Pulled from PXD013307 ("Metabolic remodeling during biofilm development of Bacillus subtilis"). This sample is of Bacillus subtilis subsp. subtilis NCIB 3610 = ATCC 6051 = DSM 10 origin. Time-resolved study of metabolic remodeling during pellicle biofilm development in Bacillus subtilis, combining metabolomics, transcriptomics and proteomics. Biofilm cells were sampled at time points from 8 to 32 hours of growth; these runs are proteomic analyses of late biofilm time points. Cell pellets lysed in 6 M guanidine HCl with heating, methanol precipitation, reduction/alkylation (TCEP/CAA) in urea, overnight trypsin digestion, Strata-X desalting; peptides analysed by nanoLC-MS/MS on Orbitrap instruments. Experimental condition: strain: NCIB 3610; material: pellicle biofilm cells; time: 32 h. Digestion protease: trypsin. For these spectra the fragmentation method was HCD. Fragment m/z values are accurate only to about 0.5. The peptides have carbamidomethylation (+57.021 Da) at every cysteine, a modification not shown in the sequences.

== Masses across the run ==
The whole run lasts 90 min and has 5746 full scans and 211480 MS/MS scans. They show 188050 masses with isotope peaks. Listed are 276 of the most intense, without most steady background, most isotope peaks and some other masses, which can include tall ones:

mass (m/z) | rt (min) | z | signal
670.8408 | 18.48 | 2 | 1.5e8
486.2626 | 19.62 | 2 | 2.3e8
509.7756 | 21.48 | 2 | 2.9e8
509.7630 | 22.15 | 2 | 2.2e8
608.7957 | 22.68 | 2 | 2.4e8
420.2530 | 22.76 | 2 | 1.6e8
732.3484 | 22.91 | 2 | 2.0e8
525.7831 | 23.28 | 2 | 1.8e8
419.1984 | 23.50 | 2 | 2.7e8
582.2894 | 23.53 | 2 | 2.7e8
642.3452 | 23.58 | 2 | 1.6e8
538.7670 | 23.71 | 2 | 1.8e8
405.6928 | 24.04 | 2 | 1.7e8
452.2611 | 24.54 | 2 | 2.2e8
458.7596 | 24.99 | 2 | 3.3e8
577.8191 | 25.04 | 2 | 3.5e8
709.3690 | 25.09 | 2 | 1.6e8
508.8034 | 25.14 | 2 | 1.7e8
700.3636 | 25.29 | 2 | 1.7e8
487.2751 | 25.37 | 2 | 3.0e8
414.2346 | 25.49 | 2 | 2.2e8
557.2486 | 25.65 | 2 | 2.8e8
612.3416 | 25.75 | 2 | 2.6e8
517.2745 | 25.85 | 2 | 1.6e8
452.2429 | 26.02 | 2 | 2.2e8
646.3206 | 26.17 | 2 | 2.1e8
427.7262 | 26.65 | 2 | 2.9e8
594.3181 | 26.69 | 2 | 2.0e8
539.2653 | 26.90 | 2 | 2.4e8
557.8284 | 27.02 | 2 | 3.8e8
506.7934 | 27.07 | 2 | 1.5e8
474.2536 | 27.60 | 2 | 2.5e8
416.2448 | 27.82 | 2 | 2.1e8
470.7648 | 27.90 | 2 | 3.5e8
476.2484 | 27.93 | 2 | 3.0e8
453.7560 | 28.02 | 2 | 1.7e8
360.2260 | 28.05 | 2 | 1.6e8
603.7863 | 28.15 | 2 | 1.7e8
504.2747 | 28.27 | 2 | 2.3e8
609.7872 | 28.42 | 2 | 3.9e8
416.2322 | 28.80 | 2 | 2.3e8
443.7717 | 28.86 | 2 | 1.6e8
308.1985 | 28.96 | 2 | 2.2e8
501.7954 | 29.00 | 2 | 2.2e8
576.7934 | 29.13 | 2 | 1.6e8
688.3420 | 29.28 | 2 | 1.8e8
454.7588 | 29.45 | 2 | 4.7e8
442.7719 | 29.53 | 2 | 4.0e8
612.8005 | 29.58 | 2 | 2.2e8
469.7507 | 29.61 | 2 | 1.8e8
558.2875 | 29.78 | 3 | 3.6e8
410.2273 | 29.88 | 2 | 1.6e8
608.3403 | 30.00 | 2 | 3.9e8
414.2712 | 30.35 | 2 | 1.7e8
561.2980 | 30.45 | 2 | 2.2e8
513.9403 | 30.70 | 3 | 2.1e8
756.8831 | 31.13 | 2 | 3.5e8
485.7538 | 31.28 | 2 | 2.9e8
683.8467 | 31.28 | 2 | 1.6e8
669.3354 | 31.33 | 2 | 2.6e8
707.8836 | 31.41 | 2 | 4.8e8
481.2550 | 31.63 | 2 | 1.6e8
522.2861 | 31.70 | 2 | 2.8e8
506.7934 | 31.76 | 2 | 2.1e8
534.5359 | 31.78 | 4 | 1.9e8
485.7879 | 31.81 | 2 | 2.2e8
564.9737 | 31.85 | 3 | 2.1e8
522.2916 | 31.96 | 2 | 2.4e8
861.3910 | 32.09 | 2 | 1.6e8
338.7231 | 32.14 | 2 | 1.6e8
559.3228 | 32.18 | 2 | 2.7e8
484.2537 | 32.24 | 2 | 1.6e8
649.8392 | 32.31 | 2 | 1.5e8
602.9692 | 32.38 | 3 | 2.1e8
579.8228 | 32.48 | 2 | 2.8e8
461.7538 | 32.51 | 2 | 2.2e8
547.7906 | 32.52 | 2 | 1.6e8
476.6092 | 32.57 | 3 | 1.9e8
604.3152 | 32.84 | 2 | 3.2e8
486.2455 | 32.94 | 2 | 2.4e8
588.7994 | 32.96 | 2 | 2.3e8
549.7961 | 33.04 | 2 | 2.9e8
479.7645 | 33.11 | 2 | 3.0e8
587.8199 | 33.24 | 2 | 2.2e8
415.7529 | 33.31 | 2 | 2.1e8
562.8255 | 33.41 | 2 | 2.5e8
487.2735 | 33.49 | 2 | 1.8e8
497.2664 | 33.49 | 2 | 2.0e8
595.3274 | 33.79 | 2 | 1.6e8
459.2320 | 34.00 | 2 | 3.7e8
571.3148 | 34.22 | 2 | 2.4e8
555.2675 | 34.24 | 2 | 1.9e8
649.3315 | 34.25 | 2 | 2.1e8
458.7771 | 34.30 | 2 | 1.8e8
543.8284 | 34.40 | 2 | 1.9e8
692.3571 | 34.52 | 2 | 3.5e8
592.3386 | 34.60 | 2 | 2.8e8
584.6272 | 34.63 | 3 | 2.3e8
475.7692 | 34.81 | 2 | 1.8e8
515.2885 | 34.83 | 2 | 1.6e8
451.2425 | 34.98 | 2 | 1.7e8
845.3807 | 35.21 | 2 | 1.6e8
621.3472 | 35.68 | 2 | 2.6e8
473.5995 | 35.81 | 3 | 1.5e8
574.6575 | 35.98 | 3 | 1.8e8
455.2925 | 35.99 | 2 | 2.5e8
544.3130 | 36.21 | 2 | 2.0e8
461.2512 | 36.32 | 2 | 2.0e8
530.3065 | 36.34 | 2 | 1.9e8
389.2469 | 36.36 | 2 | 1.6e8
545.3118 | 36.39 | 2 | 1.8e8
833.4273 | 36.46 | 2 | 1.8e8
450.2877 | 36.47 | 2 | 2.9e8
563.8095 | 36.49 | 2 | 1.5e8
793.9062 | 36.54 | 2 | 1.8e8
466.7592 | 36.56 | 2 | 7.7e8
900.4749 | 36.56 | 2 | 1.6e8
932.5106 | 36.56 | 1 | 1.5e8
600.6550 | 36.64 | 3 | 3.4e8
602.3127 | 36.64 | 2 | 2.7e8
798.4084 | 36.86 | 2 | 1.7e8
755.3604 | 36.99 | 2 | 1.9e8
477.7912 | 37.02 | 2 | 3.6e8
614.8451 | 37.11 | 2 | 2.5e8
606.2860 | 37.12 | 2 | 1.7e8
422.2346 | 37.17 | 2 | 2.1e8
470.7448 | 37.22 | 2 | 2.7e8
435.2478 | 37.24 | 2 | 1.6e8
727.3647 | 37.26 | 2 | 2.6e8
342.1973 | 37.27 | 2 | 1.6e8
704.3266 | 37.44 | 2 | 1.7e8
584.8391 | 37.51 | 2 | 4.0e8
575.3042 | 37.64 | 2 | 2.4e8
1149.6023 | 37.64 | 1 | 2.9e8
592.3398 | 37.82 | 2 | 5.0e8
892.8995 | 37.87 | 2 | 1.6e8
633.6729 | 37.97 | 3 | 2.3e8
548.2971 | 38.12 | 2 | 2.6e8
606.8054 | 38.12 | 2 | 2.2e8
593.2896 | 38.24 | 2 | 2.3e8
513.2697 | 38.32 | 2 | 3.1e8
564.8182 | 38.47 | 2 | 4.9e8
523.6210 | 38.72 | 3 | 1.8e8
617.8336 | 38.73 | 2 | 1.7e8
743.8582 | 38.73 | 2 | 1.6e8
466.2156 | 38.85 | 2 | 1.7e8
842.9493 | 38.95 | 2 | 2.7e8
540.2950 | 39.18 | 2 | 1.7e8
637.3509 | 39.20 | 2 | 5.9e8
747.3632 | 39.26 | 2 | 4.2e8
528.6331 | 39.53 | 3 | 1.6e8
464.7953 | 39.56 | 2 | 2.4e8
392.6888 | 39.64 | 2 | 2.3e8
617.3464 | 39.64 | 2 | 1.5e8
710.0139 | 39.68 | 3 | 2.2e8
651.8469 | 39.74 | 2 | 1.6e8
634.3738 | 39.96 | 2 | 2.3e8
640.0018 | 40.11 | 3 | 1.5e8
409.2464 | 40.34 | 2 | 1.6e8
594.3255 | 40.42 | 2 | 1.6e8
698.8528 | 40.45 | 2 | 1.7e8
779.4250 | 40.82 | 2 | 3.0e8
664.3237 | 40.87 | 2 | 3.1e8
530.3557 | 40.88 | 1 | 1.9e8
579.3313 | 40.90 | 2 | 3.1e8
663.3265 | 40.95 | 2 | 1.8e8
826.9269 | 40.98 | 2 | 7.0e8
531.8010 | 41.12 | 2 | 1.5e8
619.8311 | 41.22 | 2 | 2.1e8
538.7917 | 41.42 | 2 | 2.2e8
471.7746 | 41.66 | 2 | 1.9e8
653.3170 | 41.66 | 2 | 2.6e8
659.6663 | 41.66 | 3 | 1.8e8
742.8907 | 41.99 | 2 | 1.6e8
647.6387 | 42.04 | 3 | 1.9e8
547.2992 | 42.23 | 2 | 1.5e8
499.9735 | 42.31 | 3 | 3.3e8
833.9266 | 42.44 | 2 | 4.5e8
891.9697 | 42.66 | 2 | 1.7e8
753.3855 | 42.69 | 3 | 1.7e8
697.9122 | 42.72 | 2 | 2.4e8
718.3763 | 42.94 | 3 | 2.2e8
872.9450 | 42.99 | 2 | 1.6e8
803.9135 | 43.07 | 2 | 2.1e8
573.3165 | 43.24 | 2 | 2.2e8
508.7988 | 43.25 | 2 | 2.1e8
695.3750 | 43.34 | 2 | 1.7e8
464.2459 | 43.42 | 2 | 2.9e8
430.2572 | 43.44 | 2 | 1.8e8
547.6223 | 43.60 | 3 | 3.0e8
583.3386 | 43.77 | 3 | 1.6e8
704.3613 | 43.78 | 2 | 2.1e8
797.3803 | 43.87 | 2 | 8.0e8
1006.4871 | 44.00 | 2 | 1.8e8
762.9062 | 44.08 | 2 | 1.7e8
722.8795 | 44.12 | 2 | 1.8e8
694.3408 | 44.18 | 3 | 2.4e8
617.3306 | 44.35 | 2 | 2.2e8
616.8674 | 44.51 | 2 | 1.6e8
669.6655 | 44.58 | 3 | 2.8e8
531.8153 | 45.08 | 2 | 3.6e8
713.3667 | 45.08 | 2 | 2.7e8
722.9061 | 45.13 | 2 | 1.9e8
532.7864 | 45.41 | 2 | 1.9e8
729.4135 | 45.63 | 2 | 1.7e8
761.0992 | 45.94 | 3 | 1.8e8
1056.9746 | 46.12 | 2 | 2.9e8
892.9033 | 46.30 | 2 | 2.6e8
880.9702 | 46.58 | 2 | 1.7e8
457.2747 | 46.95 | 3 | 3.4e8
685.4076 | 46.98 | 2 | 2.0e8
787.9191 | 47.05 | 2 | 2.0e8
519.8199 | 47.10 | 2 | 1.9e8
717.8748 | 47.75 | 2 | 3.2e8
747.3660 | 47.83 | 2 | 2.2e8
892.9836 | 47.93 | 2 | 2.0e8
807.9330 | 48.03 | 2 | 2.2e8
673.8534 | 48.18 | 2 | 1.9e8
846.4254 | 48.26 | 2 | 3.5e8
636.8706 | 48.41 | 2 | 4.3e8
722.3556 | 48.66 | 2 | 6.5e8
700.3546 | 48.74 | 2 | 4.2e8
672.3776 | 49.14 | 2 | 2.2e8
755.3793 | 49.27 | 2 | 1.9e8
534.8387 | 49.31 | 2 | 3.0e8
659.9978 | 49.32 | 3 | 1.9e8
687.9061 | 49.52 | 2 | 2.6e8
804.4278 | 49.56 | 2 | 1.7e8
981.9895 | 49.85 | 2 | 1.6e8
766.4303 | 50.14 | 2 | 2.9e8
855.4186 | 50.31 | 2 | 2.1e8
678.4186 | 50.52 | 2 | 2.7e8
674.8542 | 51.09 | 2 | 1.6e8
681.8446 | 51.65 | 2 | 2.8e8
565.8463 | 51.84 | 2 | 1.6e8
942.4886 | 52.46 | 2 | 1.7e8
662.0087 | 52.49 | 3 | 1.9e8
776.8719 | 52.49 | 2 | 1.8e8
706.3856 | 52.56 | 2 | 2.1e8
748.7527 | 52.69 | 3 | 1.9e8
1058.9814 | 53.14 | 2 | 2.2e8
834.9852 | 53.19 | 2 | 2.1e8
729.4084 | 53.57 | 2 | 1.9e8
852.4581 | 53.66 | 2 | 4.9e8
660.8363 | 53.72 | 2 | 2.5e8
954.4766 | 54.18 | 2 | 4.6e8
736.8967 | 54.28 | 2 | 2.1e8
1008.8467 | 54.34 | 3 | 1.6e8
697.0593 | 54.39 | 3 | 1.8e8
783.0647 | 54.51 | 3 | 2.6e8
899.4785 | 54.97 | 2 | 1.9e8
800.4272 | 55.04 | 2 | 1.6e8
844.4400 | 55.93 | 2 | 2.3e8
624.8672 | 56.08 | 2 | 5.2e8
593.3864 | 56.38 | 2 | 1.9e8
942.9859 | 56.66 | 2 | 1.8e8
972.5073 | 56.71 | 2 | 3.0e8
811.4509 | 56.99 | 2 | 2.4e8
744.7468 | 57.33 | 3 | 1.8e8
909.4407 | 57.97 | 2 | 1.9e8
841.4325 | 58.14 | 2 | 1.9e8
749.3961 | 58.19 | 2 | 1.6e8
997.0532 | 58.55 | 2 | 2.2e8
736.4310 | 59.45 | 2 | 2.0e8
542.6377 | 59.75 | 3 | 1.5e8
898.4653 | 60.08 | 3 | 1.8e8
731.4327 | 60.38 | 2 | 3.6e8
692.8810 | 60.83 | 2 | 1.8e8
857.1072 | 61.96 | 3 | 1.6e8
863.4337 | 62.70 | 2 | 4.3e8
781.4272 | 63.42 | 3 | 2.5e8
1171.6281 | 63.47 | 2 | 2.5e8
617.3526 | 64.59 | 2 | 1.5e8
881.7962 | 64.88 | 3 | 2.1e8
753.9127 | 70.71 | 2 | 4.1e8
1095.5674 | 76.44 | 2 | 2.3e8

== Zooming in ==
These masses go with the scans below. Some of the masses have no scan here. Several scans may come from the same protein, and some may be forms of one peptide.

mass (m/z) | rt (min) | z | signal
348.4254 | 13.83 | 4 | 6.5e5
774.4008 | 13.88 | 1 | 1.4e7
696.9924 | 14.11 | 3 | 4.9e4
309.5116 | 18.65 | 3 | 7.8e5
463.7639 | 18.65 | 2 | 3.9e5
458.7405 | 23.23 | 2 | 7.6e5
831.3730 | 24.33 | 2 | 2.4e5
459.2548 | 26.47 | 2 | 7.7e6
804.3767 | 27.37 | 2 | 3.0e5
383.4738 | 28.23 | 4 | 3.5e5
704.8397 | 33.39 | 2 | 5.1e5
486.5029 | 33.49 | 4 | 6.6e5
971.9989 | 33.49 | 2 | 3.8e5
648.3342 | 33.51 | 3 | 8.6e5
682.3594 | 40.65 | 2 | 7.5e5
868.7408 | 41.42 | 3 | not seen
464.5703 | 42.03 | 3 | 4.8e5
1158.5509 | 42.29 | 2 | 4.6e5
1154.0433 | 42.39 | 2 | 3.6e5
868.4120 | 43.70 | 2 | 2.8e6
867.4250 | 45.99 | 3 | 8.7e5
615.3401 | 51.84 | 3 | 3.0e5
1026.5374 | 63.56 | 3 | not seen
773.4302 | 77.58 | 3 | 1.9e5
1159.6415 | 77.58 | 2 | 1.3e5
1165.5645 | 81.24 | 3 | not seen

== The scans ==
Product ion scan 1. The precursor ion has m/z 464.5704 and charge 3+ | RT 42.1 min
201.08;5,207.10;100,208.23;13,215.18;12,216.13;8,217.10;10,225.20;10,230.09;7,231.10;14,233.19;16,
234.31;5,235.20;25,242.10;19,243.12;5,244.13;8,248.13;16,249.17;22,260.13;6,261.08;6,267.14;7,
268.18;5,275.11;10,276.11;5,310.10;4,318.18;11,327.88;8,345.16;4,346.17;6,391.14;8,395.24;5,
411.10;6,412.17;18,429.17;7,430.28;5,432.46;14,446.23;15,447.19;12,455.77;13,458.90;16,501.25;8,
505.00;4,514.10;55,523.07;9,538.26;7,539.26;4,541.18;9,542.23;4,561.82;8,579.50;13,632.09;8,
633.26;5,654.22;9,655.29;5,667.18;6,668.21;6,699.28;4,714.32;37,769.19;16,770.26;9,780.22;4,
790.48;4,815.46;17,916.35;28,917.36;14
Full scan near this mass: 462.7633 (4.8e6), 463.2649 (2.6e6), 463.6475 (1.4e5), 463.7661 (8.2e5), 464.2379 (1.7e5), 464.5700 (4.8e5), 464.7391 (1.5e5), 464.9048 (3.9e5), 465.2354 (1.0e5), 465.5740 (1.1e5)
Peak identities: 207.10 [a2], 514.10 [y9-H2O++ or y9-NH3++], 916.35 [y8], 235.20 [b2], 412.17 [y4], 769.19 [y7], 917.36 [y8 13C], 217.10 [b2-H2O], 275.11 [y3], 523.07 [y9++ or y5-H2O], 654.22 [y6], 770.26 [y7 13C], 541.18 [y5], 327.88 [y6++], 395.24 [y4-NH3], 201.08 [y2-NH3], 655.29 [y6 13C], 542.23 [y5 13C]
Candidate: SFLQFDIEHGAK
Match probability: 99%
Next best: none
Source protein: Uncharacterized protein YojO (yojO, O31849)

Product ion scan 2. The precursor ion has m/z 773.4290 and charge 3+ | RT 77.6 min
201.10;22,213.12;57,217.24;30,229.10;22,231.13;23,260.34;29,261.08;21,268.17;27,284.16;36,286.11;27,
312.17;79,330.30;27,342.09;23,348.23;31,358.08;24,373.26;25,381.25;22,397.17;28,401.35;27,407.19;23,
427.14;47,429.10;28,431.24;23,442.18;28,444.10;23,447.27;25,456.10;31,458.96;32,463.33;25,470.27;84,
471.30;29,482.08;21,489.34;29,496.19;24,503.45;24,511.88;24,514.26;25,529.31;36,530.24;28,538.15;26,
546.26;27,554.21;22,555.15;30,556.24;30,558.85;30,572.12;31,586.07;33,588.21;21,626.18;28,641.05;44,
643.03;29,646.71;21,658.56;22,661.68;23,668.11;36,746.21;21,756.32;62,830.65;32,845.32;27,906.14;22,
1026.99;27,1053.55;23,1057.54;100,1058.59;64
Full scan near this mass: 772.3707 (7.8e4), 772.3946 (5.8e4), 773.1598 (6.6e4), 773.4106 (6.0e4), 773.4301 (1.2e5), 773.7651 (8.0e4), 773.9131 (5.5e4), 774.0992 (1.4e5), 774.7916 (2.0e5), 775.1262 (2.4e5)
Peak identities: 1057.54 [y9], 470.27 [y4], 1058.59 [y9 13C], 529.31 [y9++], 586.07 [y10++], 348.23 [b3], 260.34 [y2], 471.30 [y4 13C], 373.26 [y3]
Candidate: FSIFVPDVDQLPDVLYPLLK
Match probability: 90%
Next best: none
Source protein: Uncharacterized protein YojO (yojO, O31849)

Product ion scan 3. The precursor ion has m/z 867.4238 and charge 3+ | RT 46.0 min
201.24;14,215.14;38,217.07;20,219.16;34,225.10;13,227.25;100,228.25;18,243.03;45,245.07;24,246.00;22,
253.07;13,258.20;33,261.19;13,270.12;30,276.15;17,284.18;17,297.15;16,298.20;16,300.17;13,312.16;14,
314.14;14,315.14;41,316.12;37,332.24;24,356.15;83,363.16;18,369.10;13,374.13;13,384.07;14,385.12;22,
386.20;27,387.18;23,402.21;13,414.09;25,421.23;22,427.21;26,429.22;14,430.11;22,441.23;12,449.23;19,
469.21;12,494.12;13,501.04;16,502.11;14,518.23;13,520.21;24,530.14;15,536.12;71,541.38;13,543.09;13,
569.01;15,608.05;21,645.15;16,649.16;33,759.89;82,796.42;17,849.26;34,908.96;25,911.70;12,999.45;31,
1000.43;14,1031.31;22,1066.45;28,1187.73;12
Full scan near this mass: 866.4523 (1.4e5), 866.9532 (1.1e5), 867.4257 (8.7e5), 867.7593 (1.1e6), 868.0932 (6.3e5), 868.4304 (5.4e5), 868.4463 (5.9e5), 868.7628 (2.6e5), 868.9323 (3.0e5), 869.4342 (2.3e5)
Peak identities: 227.25 [b2], 356.15 [b3], 759.89 [y13++], 999.45 [y8], 1066.45 [y19++], 908.96 [y16++], 1031.31 [y18++], 363.16 [y3], 276.15 [y2], 1000.43 [y8 13C], 494.12 [y4], 469.21 [b4], 1187.73 [y21++]
Candidate: ILELADEANIPADHVYEVNMSEK
Match probability: 99%
Next best: none
Source protein: Uncharacterized metalloprotease YhfN (yhfN, P40769)

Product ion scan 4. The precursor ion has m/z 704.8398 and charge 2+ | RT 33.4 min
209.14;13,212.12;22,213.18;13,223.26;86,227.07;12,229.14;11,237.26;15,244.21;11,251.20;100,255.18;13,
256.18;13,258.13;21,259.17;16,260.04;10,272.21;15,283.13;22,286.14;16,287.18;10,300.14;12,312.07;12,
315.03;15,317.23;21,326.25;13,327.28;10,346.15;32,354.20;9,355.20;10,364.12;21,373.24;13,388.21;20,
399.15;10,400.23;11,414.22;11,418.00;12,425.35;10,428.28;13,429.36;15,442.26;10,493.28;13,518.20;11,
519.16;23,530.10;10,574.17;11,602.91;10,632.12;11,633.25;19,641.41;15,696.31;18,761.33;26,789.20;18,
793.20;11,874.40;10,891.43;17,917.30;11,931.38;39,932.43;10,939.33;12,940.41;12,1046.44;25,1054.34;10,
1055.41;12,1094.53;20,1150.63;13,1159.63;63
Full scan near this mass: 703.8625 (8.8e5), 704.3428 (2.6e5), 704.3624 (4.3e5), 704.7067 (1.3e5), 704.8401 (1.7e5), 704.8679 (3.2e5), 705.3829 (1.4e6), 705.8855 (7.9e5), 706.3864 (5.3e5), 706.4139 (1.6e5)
Peak identities: 931.38 [y8], 761.33 [y6], 519.16 [y4], 1094.53 [y9], 315.03 [b3], 418.00 [y3], 518.20 [b5-NH3], 632.12 [y5], 874.40 [y7], 932.43 [y8 13C]
Candidate: ADQYGIELTENR
Match probability: 99%
Next best: none
Source protein: Uncharacterized metalloprotease YhfN (yhfN, P40769)

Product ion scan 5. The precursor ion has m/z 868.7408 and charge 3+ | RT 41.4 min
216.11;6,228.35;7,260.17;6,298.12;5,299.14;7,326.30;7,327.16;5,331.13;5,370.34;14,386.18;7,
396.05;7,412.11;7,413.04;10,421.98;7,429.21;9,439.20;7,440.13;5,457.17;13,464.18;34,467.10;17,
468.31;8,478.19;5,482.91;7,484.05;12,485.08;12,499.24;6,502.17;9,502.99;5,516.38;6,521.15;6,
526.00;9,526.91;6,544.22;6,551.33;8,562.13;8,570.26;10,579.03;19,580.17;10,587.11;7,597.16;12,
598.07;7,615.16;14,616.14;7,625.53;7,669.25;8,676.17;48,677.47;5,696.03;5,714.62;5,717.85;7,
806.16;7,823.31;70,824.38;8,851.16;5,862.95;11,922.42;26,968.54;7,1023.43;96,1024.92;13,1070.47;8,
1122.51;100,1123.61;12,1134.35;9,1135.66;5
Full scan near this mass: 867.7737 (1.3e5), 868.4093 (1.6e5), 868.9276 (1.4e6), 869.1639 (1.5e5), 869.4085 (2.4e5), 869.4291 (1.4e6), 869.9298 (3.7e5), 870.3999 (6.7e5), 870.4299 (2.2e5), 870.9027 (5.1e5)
Peak identities: 1023.43 [b10-H2O], 676.17 [y6-H2O or b18+++], 579.03 [y5], 467.10 [b5-H2O], 457.17 [a5], 1024.92 [y17++], 862.95 [parent-H2O+++], 669.25 [b7 or y11++], 562.13 [y5-NH3], 717.85 [y12++], 968.54 [y16++], 216.11 [a2], 331.13 [b3]
Candidate: QDSGPAIMQLEPEEDNRDGYAIR
Match probability: 90%
Next best: none
Source protein: Uncharacterized protein YojO (yojO, O31849)

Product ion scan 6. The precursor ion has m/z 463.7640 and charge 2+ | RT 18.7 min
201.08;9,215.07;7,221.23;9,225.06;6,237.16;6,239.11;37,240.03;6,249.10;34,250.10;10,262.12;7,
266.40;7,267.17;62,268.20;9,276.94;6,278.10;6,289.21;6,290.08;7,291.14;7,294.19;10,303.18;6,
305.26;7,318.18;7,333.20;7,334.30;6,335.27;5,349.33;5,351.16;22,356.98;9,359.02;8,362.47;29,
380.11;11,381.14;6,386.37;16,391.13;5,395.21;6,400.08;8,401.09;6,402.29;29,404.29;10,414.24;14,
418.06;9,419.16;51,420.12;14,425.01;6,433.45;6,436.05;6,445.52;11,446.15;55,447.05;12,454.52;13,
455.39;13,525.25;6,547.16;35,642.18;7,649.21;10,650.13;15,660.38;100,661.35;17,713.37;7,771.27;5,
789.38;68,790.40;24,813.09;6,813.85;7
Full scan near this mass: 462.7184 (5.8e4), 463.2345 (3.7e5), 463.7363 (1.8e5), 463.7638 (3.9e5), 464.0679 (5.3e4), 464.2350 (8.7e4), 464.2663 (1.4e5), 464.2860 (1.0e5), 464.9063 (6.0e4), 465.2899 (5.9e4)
Peak identities: 660.38 [y5], 789.38 [y6], 267.17 [b2], 419.16 [y3], 239.11 [a2], 547.16 [y4], 249.10 [b2-H2O], 790.40 [y6 13C], 661.35 [y5 13C], 420.12 [y3 13C], 454.52 [parent-H2O++], 380.11 [b3], 395.21 [y6++]
Candidate: HEIKPFR
Match probability: 99%
Next best: none
Source protein: Uncharacterized protein (B4122_4605, A0A080UE22)

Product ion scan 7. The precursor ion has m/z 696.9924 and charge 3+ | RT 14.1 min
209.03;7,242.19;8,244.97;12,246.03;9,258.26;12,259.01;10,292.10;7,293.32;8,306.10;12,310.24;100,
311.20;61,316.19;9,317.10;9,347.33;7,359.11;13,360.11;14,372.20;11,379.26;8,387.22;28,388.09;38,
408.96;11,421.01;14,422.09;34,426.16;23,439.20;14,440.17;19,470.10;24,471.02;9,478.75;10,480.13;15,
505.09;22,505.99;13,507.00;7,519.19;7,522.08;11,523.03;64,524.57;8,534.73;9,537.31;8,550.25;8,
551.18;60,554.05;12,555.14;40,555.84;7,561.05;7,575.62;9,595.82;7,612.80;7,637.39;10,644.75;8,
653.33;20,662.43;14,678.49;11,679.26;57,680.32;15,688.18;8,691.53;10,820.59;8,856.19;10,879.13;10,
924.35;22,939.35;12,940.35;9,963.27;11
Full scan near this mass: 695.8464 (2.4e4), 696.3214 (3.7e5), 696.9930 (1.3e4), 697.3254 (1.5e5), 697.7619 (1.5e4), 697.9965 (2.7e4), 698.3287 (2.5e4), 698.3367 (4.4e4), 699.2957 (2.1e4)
Peak identities: 924.35 [y16++], 939.35 [y8], 879.13 [b15++], 856.19 [y15++], 940.35 [y8 13C], 316.19 [y3-NH3], 820.59 [y14++], 379.26 [b3], 242.19 [b2]
Candidate: IQHAEKEENAPEHQDADK
Match probability: 90%
Next best: none
Source protein: Uncharacterized metalloprotease YhfN (yhfN, P40769)

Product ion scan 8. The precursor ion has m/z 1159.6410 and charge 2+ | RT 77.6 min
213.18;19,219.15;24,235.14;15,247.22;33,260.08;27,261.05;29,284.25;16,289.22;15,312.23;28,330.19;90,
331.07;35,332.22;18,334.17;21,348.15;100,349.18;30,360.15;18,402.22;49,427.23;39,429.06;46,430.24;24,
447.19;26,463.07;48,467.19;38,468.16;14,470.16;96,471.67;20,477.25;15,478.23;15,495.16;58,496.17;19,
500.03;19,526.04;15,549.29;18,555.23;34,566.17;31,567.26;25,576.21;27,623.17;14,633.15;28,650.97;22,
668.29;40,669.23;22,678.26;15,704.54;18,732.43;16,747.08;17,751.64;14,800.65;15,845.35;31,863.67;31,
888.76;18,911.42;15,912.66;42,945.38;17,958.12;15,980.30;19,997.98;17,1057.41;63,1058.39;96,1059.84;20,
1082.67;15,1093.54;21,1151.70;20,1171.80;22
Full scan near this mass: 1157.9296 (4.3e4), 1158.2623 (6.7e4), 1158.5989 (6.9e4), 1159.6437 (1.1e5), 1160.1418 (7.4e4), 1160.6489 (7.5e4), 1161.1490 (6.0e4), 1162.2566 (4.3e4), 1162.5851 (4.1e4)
Same neutral mass as scan 2, at another charge and at about the same time. Shared peaks include that scan's b3, y2, y4 and y9.
Peak identities: 348.15 [b3], 470.16 [y4], 1057.41 [y9], 495.16 [b4], 912.66 [y16++], 566.17 [a5], 845.35 [y7], 633.15 [y5], 576.21 [b5-H2O], 260.08 [y2], 496.17 [b4 13C], 235.14 [b2]
Candidate: FSIFVPDVDQLPDVLYPLLK
Match probability: 90%
Next best: none
Source protein: Uncharacterized protein YojO (yojO, O31849)

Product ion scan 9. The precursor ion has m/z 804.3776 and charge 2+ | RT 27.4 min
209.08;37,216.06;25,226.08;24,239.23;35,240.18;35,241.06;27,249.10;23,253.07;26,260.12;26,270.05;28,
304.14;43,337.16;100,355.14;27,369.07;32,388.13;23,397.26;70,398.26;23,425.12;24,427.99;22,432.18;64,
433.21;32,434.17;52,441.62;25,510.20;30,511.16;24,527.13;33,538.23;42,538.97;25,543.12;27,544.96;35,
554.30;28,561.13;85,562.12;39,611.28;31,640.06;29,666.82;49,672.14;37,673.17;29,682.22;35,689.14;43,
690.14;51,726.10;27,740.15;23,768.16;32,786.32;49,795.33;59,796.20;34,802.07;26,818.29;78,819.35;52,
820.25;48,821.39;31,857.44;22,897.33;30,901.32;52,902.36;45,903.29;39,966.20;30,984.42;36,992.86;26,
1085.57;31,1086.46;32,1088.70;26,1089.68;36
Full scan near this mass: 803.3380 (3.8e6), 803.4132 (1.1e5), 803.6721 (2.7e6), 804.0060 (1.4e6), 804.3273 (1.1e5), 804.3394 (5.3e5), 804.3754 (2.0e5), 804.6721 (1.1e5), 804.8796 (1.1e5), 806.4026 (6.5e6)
Peak identities: 337.16 [b3-H2O], 397.26 [y3], 795.33 [parent-H2O++], 434.17 [b4-H2O], 209.08 [b2-H2O], 984.42 [y8], 768.16 [y6], 1085.57 [y9], 897.33 [y7], 510.20 [y4], 543.12 [y9++], 355.14 [b3], 398.26 [y3 13C], 740.15 [y13++]
Candidate: EPQPATSEEELSYK
Match probability: 99%
Next best: none
Source protein: Uncharacterized protein YojO (yojO, O31849)

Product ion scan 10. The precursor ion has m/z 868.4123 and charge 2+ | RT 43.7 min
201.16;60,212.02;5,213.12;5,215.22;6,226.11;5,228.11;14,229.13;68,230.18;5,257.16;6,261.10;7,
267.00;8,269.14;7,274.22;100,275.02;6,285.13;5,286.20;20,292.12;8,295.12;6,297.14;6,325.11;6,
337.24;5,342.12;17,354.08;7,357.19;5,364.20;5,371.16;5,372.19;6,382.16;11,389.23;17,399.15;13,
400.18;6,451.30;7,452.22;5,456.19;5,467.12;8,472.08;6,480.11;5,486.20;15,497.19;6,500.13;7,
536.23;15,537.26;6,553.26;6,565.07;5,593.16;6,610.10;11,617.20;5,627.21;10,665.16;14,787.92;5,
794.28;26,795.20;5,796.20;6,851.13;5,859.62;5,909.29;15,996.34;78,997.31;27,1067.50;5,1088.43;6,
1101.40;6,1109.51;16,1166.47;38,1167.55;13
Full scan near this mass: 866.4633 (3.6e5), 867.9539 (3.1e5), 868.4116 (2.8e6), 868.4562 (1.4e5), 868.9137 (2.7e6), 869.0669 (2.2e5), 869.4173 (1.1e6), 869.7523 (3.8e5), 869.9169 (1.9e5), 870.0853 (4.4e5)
Peak identities: 274.22 [y2], 996.34 [y8], 229.13 [b2], 201.16 [a2], 1166.47 [y10], 997.31 [y8 13C], 794.28 [y6], 342.12 [b3], 389.23 [y3], 1109.51 [y9], 909.29 [y7], 536.23 [y4], 665.16 [y5], 1167.55 [y10 13C], 610.10 [b6-NH3], 627.21 [b6], 553.26 [b5-NH3], 372.19 [y3-NH3], 537.26 [y4 13C], 257.16 [y2-NH3], 371.16 [y3-H2O], 795.20 [y6 13C], 456.19 [b4]
Candidate: DIINNGISDEEFDVR
Match probability: 99%
Next best: none
Source protein: Thymidylate synthase 1 (thyA1, P0CI79)

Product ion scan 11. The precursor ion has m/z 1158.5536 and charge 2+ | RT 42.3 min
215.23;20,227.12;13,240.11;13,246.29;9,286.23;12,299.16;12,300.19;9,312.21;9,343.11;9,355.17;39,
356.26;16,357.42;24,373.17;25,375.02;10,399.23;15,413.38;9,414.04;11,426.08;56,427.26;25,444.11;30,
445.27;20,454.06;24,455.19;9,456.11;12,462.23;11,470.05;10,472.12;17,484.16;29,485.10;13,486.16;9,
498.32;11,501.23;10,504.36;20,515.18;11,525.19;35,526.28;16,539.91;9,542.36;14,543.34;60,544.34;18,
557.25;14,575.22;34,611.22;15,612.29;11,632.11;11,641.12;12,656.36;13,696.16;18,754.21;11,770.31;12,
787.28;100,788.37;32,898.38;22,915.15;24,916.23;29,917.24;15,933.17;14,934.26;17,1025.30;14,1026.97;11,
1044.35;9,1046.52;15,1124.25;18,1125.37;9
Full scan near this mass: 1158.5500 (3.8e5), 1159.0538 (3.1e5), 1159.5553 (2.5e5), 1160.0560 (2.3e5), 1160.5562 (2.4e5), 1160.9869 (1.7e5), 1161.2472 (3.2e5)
Peak identities: 787.28 [y7], 543.34 [b6], 355.17 [b4-H2O], 525.19 [b6-H2O], 575.22 [y5], 788.37 [y7 13C], 444.11 [a5], 916.23 [b9-NH3], 373.17 [b4], 454.06 [b5-H2O], 898.38 [y8-NH3], 504.36 [y4], 544.34 [b6 13C], 472.12 [b5], 526.28 [b6-H2O 13C], 1046.52 [b10], 917.24 [b9-NH3 13C], 933.17 [b9], 557.25 [y5-H2O], 656.36 [b7], 240.11 [b3-H2O], 770.31 [b8], 515.18 [a6], 375.02 [y3], 246.29 [y2], 1044.35 [y9], 455.19 [b5-H2O 13C]
Candidate: EGADVAINYLPEEQPDAEEVK
Match probability: 99%
Next best: none
Source protein: Uncharacterized oxidoreductase YhxD (yhxD, P40398)

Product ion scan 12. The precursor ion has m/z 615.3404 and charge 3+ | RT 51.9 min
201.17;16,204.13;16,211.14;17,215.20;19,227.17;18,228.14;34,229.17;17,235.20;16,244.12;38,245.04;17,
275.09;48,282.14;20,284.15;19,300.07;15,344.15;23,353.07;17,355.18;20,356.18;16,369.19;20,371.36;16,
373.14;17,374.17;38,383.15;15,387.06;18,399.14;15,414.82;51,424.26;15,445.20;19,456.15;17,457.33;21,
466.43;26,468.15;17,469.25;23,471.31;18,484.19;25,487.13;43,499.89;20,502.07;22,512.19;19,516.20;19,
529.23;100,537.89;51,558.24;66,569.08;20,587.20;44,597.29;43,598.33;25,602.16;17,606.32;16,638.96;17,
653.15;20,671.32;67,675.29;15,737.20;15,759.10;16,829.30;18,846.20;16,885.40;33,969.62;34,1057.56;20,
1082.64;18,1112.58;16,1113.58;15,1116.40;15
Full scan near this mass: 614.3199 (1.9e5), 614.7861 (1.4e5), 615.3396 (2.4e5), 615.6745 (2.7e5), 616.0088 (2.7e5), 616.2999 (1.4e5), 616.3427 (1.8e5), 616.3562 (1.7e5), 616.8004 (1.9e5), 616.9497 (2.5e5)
Peak identities: 671.32 [y7], 558.24 [y6], 537.89 [b10++], 275.09 [y3], 587.20 [b11++], 487.13 [y5], 374.17 [y4], 244.12 [y5++], 885.40 [y9], 469.25 [y5-H2O], 499.89 [y10++], 471.31 [b9-H2O++], 829.30 [b8-NH3], 602.16 [b5-NH3], 353.07 [b3], 1112.58 [y12], 204.13 [y2], 846.20 [b8]
Candidate: QSHHELGGLDVLALVAGK
Match probability: 99%
Next best: none
Source protein: Uncharacterized oxidoreductase YhxD (yhxD, P40398)

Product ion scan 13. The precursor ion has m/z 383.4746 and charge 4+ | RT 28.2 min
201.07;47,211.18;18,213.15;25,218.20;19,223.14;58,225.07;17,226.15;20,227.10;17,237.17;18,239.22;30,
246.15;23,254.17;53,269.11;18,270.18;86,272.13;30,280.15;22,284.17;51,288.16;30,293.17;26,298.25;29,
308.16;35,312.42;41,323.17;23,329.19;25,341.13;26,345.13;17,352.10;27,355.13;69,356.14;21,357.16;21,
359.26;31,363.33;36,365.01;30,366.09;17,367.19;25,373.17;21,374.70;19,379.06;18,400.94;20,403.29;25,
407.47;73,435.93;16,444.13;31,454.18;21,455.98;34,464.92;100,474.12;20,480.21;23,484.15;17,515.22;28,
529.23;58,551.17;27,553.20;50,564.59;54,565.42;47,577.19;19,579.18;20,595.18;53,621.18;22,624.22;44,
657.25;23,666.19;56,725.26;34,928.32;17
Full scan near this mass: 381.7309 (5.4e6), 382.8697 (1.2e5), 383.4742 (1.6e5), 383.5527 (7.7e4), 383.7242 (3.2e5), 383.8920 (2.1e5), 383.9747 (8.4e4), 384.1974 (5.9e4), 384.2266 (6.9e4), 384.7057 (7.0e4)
Peak identities: -
Candidate: unidentified

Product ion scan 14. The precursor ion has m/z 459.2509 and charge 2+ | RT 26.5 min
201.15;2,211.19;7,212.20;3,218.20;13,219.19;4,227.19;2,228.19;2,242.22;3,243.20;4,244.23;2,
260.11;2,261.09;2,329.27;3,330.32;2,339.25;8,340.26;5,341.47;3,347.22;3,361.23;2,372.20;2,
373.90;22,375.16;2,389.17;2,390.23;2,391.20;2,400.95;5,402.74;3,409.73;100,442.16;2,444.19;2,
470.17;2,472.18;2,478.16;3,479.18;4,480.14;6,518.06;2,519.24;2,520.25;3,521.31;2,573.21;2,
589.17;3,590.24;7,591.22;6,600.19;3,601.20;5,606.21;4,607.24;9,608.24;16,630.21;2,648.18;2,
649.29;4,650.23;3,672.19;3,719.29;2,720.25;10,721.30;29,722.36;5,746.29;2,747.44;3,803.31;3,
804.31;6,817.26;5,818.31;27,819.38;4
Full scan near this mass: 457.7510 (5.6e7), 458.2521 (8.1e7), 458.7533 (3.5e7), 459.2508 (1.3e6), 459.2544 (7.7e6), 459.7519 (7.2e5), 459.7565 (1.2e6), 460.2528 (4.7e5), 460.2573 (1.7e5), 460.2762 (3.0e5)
Peak identities: 218.20 [y2], 211.19 [b2-NH3], 589.17 [y5], 347.22 [y3], 803.31 [y7], 201.15 [y2-NH3]
Candidate: NLTIEEAK
Match probability: 75%
Next best: none
Source protein: DNA methylase N-4/N-6 domain-containing protein (J5227_18360, A0A8I1WIK8), if the peptide is right

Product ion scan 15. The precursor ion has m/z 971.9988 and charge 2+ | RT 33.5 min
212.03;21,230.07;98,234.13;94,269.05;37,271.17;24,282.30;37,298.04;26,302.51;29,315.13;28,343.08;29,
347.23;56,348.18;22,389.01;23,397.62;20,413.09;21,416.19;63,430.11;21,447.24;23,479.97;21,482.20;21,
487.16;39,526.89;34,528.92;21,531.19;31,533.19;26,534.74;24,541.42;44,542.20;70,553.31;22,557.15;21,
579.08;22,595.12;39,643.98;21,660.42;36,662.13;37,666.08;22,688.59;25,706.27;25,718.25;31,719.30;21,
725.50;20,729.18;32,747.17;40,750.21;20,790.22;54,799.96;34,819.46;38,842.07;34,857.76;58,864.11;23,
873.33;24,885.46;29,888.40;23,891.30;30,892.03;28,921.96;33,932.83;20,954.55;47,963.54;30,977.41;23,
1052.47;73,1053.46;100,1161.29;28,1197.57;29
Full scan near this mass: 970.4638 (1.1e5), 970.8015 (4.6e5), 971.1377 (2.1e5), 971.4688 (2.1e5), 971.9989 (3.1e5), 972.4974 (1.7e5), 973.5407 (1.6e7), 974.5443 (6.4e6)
Peak identities: 230.07 [b2], 234.13 [y2], 1052.47 [y10], 416.19 [b3], 347.23 [y3], 790.22 [b7], 747.17 [y7], 526.89 [y10++], 531.19 [b4], 891.30 [b8], 533.19 [y5], 873.33 [b8-H2O], 212.03 [b2-H2O]
Candidate: TKWDSDGTPAHTLSVISK
Match probability: 99%
Next best: none
Source protein: Thymidylate synthase 1 (thyA1, P0CI79)

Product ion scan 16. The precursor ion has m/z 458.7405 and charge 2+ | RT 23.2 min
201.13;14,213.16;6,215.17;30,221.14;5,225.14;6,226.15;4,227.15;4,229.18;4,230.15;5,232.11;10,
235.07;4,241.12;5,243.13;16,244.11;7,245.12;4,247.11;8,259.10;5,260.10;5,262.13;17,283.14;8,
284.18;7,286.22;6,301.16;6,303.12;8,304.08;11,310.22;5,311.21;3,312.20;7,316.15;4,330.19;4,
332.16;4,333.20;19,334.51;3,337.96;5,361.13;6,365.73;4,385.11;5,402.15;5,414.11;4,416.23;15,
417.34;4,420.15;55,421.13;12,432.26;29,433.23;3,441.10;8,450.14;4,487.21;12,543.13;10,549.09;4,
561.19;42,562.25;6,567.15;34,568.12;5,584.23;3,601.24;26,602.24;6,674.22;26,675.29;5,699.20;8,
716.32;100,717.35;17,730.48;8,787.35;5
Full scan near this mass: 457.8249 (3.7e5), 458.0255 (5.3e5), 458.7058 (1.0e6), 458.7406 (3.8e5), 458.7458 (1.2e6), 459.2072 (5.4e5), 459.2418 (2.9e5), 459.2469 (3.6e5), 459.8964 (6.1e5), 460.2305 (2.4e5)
Peak identities: 561.19 [y5], 215.17 [a2], 432.26 [y4], 674.22 [y6], 243.13 [b2], 232.11 [y2], 543.13 [y5-H2O], 225.14 [b2-H2O], 562.25 [y5 13C], 361.13 [y3], 675.29 [y6 13C], 787.35 [y7], 414.11 [y4-H2O], 433.23 [y4 13C]
Candidate: ELIEAEGR
Match probability: 95%
Next best: none
Source protein: Uncharacterized oxidoreductase YhxD (yhxD, P40398)

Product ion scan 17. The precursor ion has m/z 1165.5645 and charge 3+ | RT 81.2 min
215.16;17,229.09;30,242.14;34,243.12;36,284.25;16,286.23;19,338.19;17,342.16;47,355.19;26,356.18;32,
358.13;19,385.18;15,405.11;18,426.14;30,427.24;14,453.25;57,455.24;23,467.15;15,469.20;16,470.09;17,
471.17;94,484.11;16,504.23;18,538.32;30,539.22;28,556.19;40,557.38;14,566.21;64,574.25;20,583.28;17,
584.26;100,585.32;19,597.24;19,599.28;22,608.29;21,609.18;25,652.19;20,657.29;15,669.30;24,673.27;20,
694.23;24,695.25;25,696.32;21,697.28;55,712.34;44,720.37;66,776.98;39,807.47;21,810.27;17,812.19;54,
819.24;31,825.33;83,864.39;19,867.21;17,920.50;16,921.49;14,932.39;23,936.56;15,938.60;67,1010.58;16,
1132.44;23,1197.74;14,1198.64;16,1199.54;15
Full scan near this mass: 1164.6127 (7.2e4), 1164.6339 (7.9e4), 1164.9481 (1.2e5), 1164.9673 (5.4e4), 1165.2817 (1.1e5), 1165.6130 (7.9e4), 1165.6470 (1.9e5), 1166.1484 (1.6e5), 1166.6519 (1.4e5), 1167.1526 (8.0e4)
Peak identities: -
Candidate: unidentified

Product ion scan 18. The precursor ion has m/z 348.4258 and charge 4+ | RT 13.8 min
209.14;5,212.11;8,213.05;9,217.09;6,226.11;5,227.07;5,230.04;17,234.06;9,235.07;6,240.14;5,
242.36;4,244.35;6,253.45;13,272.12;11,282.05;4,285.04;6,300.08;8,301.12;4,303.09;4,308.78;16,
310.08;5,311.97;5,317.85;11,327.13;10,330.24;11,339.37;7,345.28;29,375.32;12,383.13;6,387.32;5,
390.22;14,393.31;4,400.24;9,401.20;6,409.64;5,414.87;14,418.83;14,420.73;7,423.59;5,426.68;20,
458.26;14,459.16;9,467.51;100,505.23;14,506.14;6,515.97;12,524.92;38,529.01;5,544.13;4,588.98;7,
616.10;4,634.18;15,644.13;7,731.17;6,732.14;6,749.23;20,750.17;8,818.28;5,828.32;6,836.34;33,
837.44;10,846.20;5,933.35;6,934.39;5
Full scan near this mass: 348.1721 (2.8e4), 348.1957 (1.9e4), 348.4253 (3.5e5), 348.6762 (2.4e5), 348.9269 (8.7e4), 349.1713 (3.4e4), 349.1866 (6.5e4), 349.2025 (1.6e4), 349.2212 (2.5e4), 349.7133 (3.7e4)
Peak identities: -
Candidate: unidentified

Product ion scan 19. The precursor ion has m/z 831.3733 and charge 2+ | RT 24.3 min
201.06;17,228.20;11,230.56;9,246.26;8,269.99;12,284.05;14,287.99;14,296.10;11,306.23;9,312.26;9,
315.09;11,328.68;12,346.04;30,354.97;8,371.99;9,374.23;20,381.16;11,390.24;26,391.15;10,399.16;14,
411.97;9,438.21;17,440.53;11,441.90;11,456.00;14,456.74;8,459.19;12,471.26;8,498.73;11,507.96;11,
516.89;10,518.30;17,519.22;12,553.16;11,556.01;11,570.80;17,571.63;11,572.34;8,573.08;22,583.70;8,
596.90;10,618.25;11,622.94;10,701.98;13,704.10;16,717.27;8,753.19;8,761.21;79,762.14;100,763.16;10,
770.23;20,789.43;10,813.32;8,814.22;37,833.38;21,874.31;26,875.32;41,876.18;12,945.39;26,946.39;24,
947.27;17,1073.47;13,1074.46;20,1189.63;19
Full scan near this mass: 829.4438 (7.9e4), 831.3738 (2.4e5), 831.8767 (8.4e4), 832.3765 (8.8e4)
Peak identities: 761.21 [y8], 945.39 [y10], 874.31 [y9], 390.24 [y4], 770.23 [b8-H2O], 518.30 [y5], 704.10 [y7], 284.05 [b3-H2O], 456.00 [b5-H2O], 1073.47 [y11], 381.16 [y8++], 315.09 [y3-H2O], 246.26 [y2], 717.27 [b7]
Candidate: EGDDGDQALGSVQGSAR
Match probability: 99%
Next best: none
Source protein: Uncharacterized protein YojO (yojO, O31849)

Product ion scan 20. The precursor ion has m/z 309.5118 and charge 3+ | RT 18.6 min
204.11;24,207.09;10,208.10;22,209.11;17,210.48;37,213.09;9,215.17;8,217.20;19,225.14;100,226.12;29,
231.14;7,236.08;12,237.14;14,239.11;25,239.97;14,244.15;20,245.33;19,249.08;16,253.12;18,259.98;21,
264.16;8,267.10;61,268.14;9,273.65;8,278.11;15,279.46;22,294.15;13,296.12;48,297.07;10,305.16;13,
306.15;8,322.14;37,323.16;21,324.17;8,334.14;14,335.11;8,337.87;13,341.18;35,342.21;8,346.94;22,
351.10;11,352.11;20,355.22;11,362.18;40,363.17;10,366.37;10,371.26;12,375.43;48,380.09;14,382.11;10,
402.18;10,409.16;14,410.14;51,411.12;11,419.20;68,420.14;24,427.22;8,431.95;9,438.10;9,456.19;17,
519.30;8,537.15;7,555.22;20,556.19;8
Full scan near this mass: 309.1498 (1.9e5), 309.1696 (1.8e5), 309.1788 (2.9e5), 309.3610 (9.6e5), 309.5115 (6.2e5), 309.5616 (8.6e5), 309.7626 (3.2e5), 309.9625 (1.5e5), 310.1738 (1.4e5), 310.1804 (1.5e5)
Same neutral mass as scan 6, at another charge and at about the same time. The peaks in common include that scan's b2, b3 and y3.
Peak identities: 419.20 [y3], 267.10 [b2], 362.18 [b3-H2O], 322.14 [y2], 239.11 [a2], 420.14 [y3 13C], 380.09 [b3], 363.17 [b3-H2O 13C], 264.16 [y6+++]
Candidate: HEIKPFR
Match probability: 75%
Next best: none
Source protein: Uncharacterized protein (B4122_4605, A0A080UE22), if the peptide is right

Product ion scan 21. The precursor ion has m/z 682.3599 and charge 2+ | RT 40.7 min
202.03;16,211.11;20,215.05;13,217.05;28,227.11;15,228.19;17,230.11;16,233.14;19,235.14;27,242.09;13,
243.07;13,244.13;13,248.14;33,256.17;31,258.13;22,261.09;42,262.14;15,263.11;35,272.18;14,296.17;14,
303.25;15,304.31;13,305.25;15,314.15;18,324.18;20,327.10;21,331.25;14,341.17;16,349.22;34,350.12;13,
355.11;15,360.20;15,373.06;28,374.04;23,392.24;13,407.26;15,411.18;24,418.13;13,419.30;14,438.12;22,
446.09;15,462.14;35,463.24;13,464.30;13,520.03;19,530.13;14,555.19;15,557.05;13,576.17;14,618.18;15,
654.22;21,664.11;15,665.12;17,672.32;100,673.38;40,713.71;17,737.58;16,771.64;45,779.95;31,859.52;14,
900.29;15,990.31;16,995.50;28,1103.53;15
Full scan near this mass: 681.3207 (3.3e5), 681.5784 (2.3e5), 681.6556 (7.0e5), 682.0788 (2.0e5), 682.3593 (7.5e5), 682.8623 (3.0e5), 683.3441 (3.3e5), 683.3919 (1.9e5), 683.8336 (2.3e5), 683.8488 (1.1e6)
Peak identities: 672.32 [y6], 771.64 [y7], 263.11 [b2], 462.14 [y4], 349.22 [y3 or a3], 248.14 [y2], 235.14 [a2], 230.11 [y2-H2O], 446.09 [b4-H2O], 360.20 [b3-NH3], 331.25 [y3-H2O], 576.17 [b5-NH3], 463.24 [y4 13C]
Candidate: FDNSEVPILTTK
Match probability: 99%
Next best: none
Source protein: Thymidylate synthase 1 (thyA1, P0CI79)

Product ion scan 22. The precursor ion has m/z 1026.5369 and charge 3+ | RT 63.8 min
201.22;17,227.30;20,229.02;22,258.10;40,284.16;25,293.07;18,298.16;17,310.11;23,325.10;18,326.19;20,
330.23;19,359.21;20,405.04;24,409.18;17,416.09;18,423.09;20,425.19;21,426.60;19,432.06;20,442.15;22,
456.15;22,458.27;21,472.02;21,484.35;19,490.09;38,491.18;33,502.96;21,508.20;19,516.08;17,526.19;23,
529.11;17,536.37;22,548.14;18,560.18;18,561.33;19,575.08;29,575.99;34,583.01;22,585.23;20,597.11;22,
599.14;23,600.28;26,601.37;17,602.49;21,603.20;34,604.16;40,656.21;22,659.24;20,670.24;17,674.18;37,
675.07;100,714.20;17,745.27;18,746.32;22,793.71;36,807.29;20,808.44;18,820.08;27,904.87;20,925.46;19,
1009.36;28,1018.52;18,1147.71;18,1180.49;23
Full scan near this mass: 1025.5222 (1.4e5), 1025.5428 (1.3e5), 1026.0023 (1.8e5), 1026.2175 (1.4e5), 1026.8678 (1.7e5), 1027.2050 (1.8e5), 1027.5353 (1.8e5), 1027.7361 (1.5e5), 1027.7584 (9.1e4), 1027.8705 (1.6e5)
Peak identities: -
Candidate: unidentified

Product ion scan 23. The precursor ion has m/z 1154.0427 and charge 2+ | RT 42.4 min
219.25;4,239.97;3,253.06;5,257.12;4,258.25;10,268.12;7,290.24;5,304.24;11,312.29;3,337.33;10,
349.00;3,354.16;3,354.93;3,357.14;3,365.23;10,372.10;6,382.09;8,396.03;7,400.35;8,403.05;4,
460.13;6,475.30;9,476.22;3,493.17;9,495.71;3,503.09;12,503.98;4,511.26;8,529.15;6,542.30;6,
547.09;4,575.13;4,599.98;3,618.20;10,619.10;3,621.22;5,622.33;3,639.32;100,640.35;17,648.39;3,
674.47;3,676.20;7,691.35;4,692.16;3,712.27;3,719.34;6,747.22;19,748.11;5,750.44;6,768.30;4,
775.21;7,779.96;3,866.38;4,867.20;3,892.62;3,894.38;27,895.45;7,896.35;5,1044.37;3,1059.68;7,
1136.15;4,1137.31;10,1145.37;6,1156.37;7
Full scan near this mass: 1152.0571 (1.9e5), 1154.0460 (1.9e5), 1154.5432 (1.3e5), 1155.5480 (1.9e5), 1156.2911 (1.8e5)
Peak identities: 639.32 [y6], 894.38 [b7], 747.22 [b6], 640.35 [y6 13C], 503.09 [b4], 618.20 [b5], 475.30 [a4], 895.45 [b7 13C], 542.30 [y5], 750.44 [y7-H2O], 719.34 [a6], 748.11 [b6 13C], 621.22 [y6-H2O], 257.12 [y2-H2O], 866.38 [a7], 768.30 [y7], 503.98 [b4 13C], 619.10 [b5 13C]
Candidate: AFFHDEFPEQYQEPPGLQK
Match probability: 99%
Next best: none
Source protein: Uncharacterized oxidoreductase YhxD (yhxD, P40398)

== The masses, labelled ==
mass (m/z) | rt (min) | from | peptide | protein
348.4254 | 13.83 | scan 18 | unknown | -
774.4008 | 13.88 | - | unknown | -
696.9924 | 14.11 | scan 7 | IQHAEKEENAPEHQDADK | yhfN
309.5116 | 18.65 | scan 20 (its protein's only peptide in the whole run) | HEIKPFR (uncertain) | Uncharacterized protein (A0A080UE22), if the peptide is right (rests on one peptide)
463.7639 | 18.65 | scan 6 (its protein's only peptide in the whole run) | HEIKPFR | Uncharacterized protein (A0A080UE22) (rests on one peptide)
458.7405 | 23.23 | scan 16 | ELIEAEGR | yhxD
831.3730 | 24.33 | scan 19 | EGDDGDQALGSVQGSAR | yojO
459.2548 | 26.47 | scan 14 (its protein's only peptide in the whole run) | NLTIEEAK (uncertain) | DNA methylase N-4/N-6 domain-containing protein (A0A8I1WIK8), if the peptide is right (rests on one peptide)
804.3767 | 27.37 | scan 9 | EPQPATSEEELSYK | yojO
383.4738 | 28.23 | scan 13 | unknown | -
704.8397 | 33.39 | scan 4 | ADQYGIELTENR | yhfN
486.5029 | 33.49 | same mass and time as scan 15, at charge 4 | TKWDSDGTPAHTLSVISK | thyA1
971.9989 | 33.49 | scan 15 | TKWDSDGTPAHTLSVISK | thyA1
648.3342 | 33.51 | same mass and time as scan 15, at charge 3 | TKWDSDGTPAHTLSVISK | thyA1
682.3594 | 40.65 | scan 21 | FDNSEVPILTTK | thyA1
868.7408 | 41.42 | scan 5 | QDSGPAIMQLEPEEDNRDGYAIR | yojO
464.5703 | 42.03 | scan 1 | SFLQFDIEHGAK | yojO
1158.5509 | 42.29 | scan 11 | EGADVAINYLPEEQPDAEEVK | yhxD
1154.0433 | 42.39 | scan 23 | AFFHDEFPEQYQEPPGLQK | yhxD
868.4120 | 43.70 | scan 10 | DIINNGISDEEFDVR | thyA1
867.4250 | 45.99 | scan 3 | ILELADEANIPADHVYEVNMSEK | yhfN
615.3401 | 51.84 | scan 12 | QSHHELGGLDVLALVAGK | yhxD
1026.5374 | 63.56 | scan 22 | unknown | -
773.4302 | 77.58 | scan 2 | FSIFVPDVDQLPDVLYPLLK | yojO
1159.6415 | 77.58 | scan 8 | FSIFVPDVDQLPDVLYPLLK | yojO
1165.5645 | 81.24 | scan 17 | unknown | -

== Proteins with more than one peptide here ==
- Scans 1, 2, 5, 8, 9 and 19: 5 peptides of Uncharacterized protein YojO (yojO, O31849). These scans cover residues 288-299, 309-325, 365-378, 513-535 and 611-630 of its 638 residues.
- Scans 3, 4 and 7: 3 peptides of Uncharacterized metalloprotease YhfN (yhfN, P40769). These scans cover residues 217-239, 360-371 and 409-426 of its 426 residues.
- Scans 10, 15 and 21: 3 peptides of Thymidylate synthase 1 (thyA1, P0CI79). These scans cover residues 14-46 and 50-61 of its 279 residues.
- Scans 11, 12, 16 and 23: 4 peptides of Uncharacterized oxidoreductase YhxD (yhxD, P40398). These scans cover residues 12-30, 74-102 and 123-140 of its 299 residues.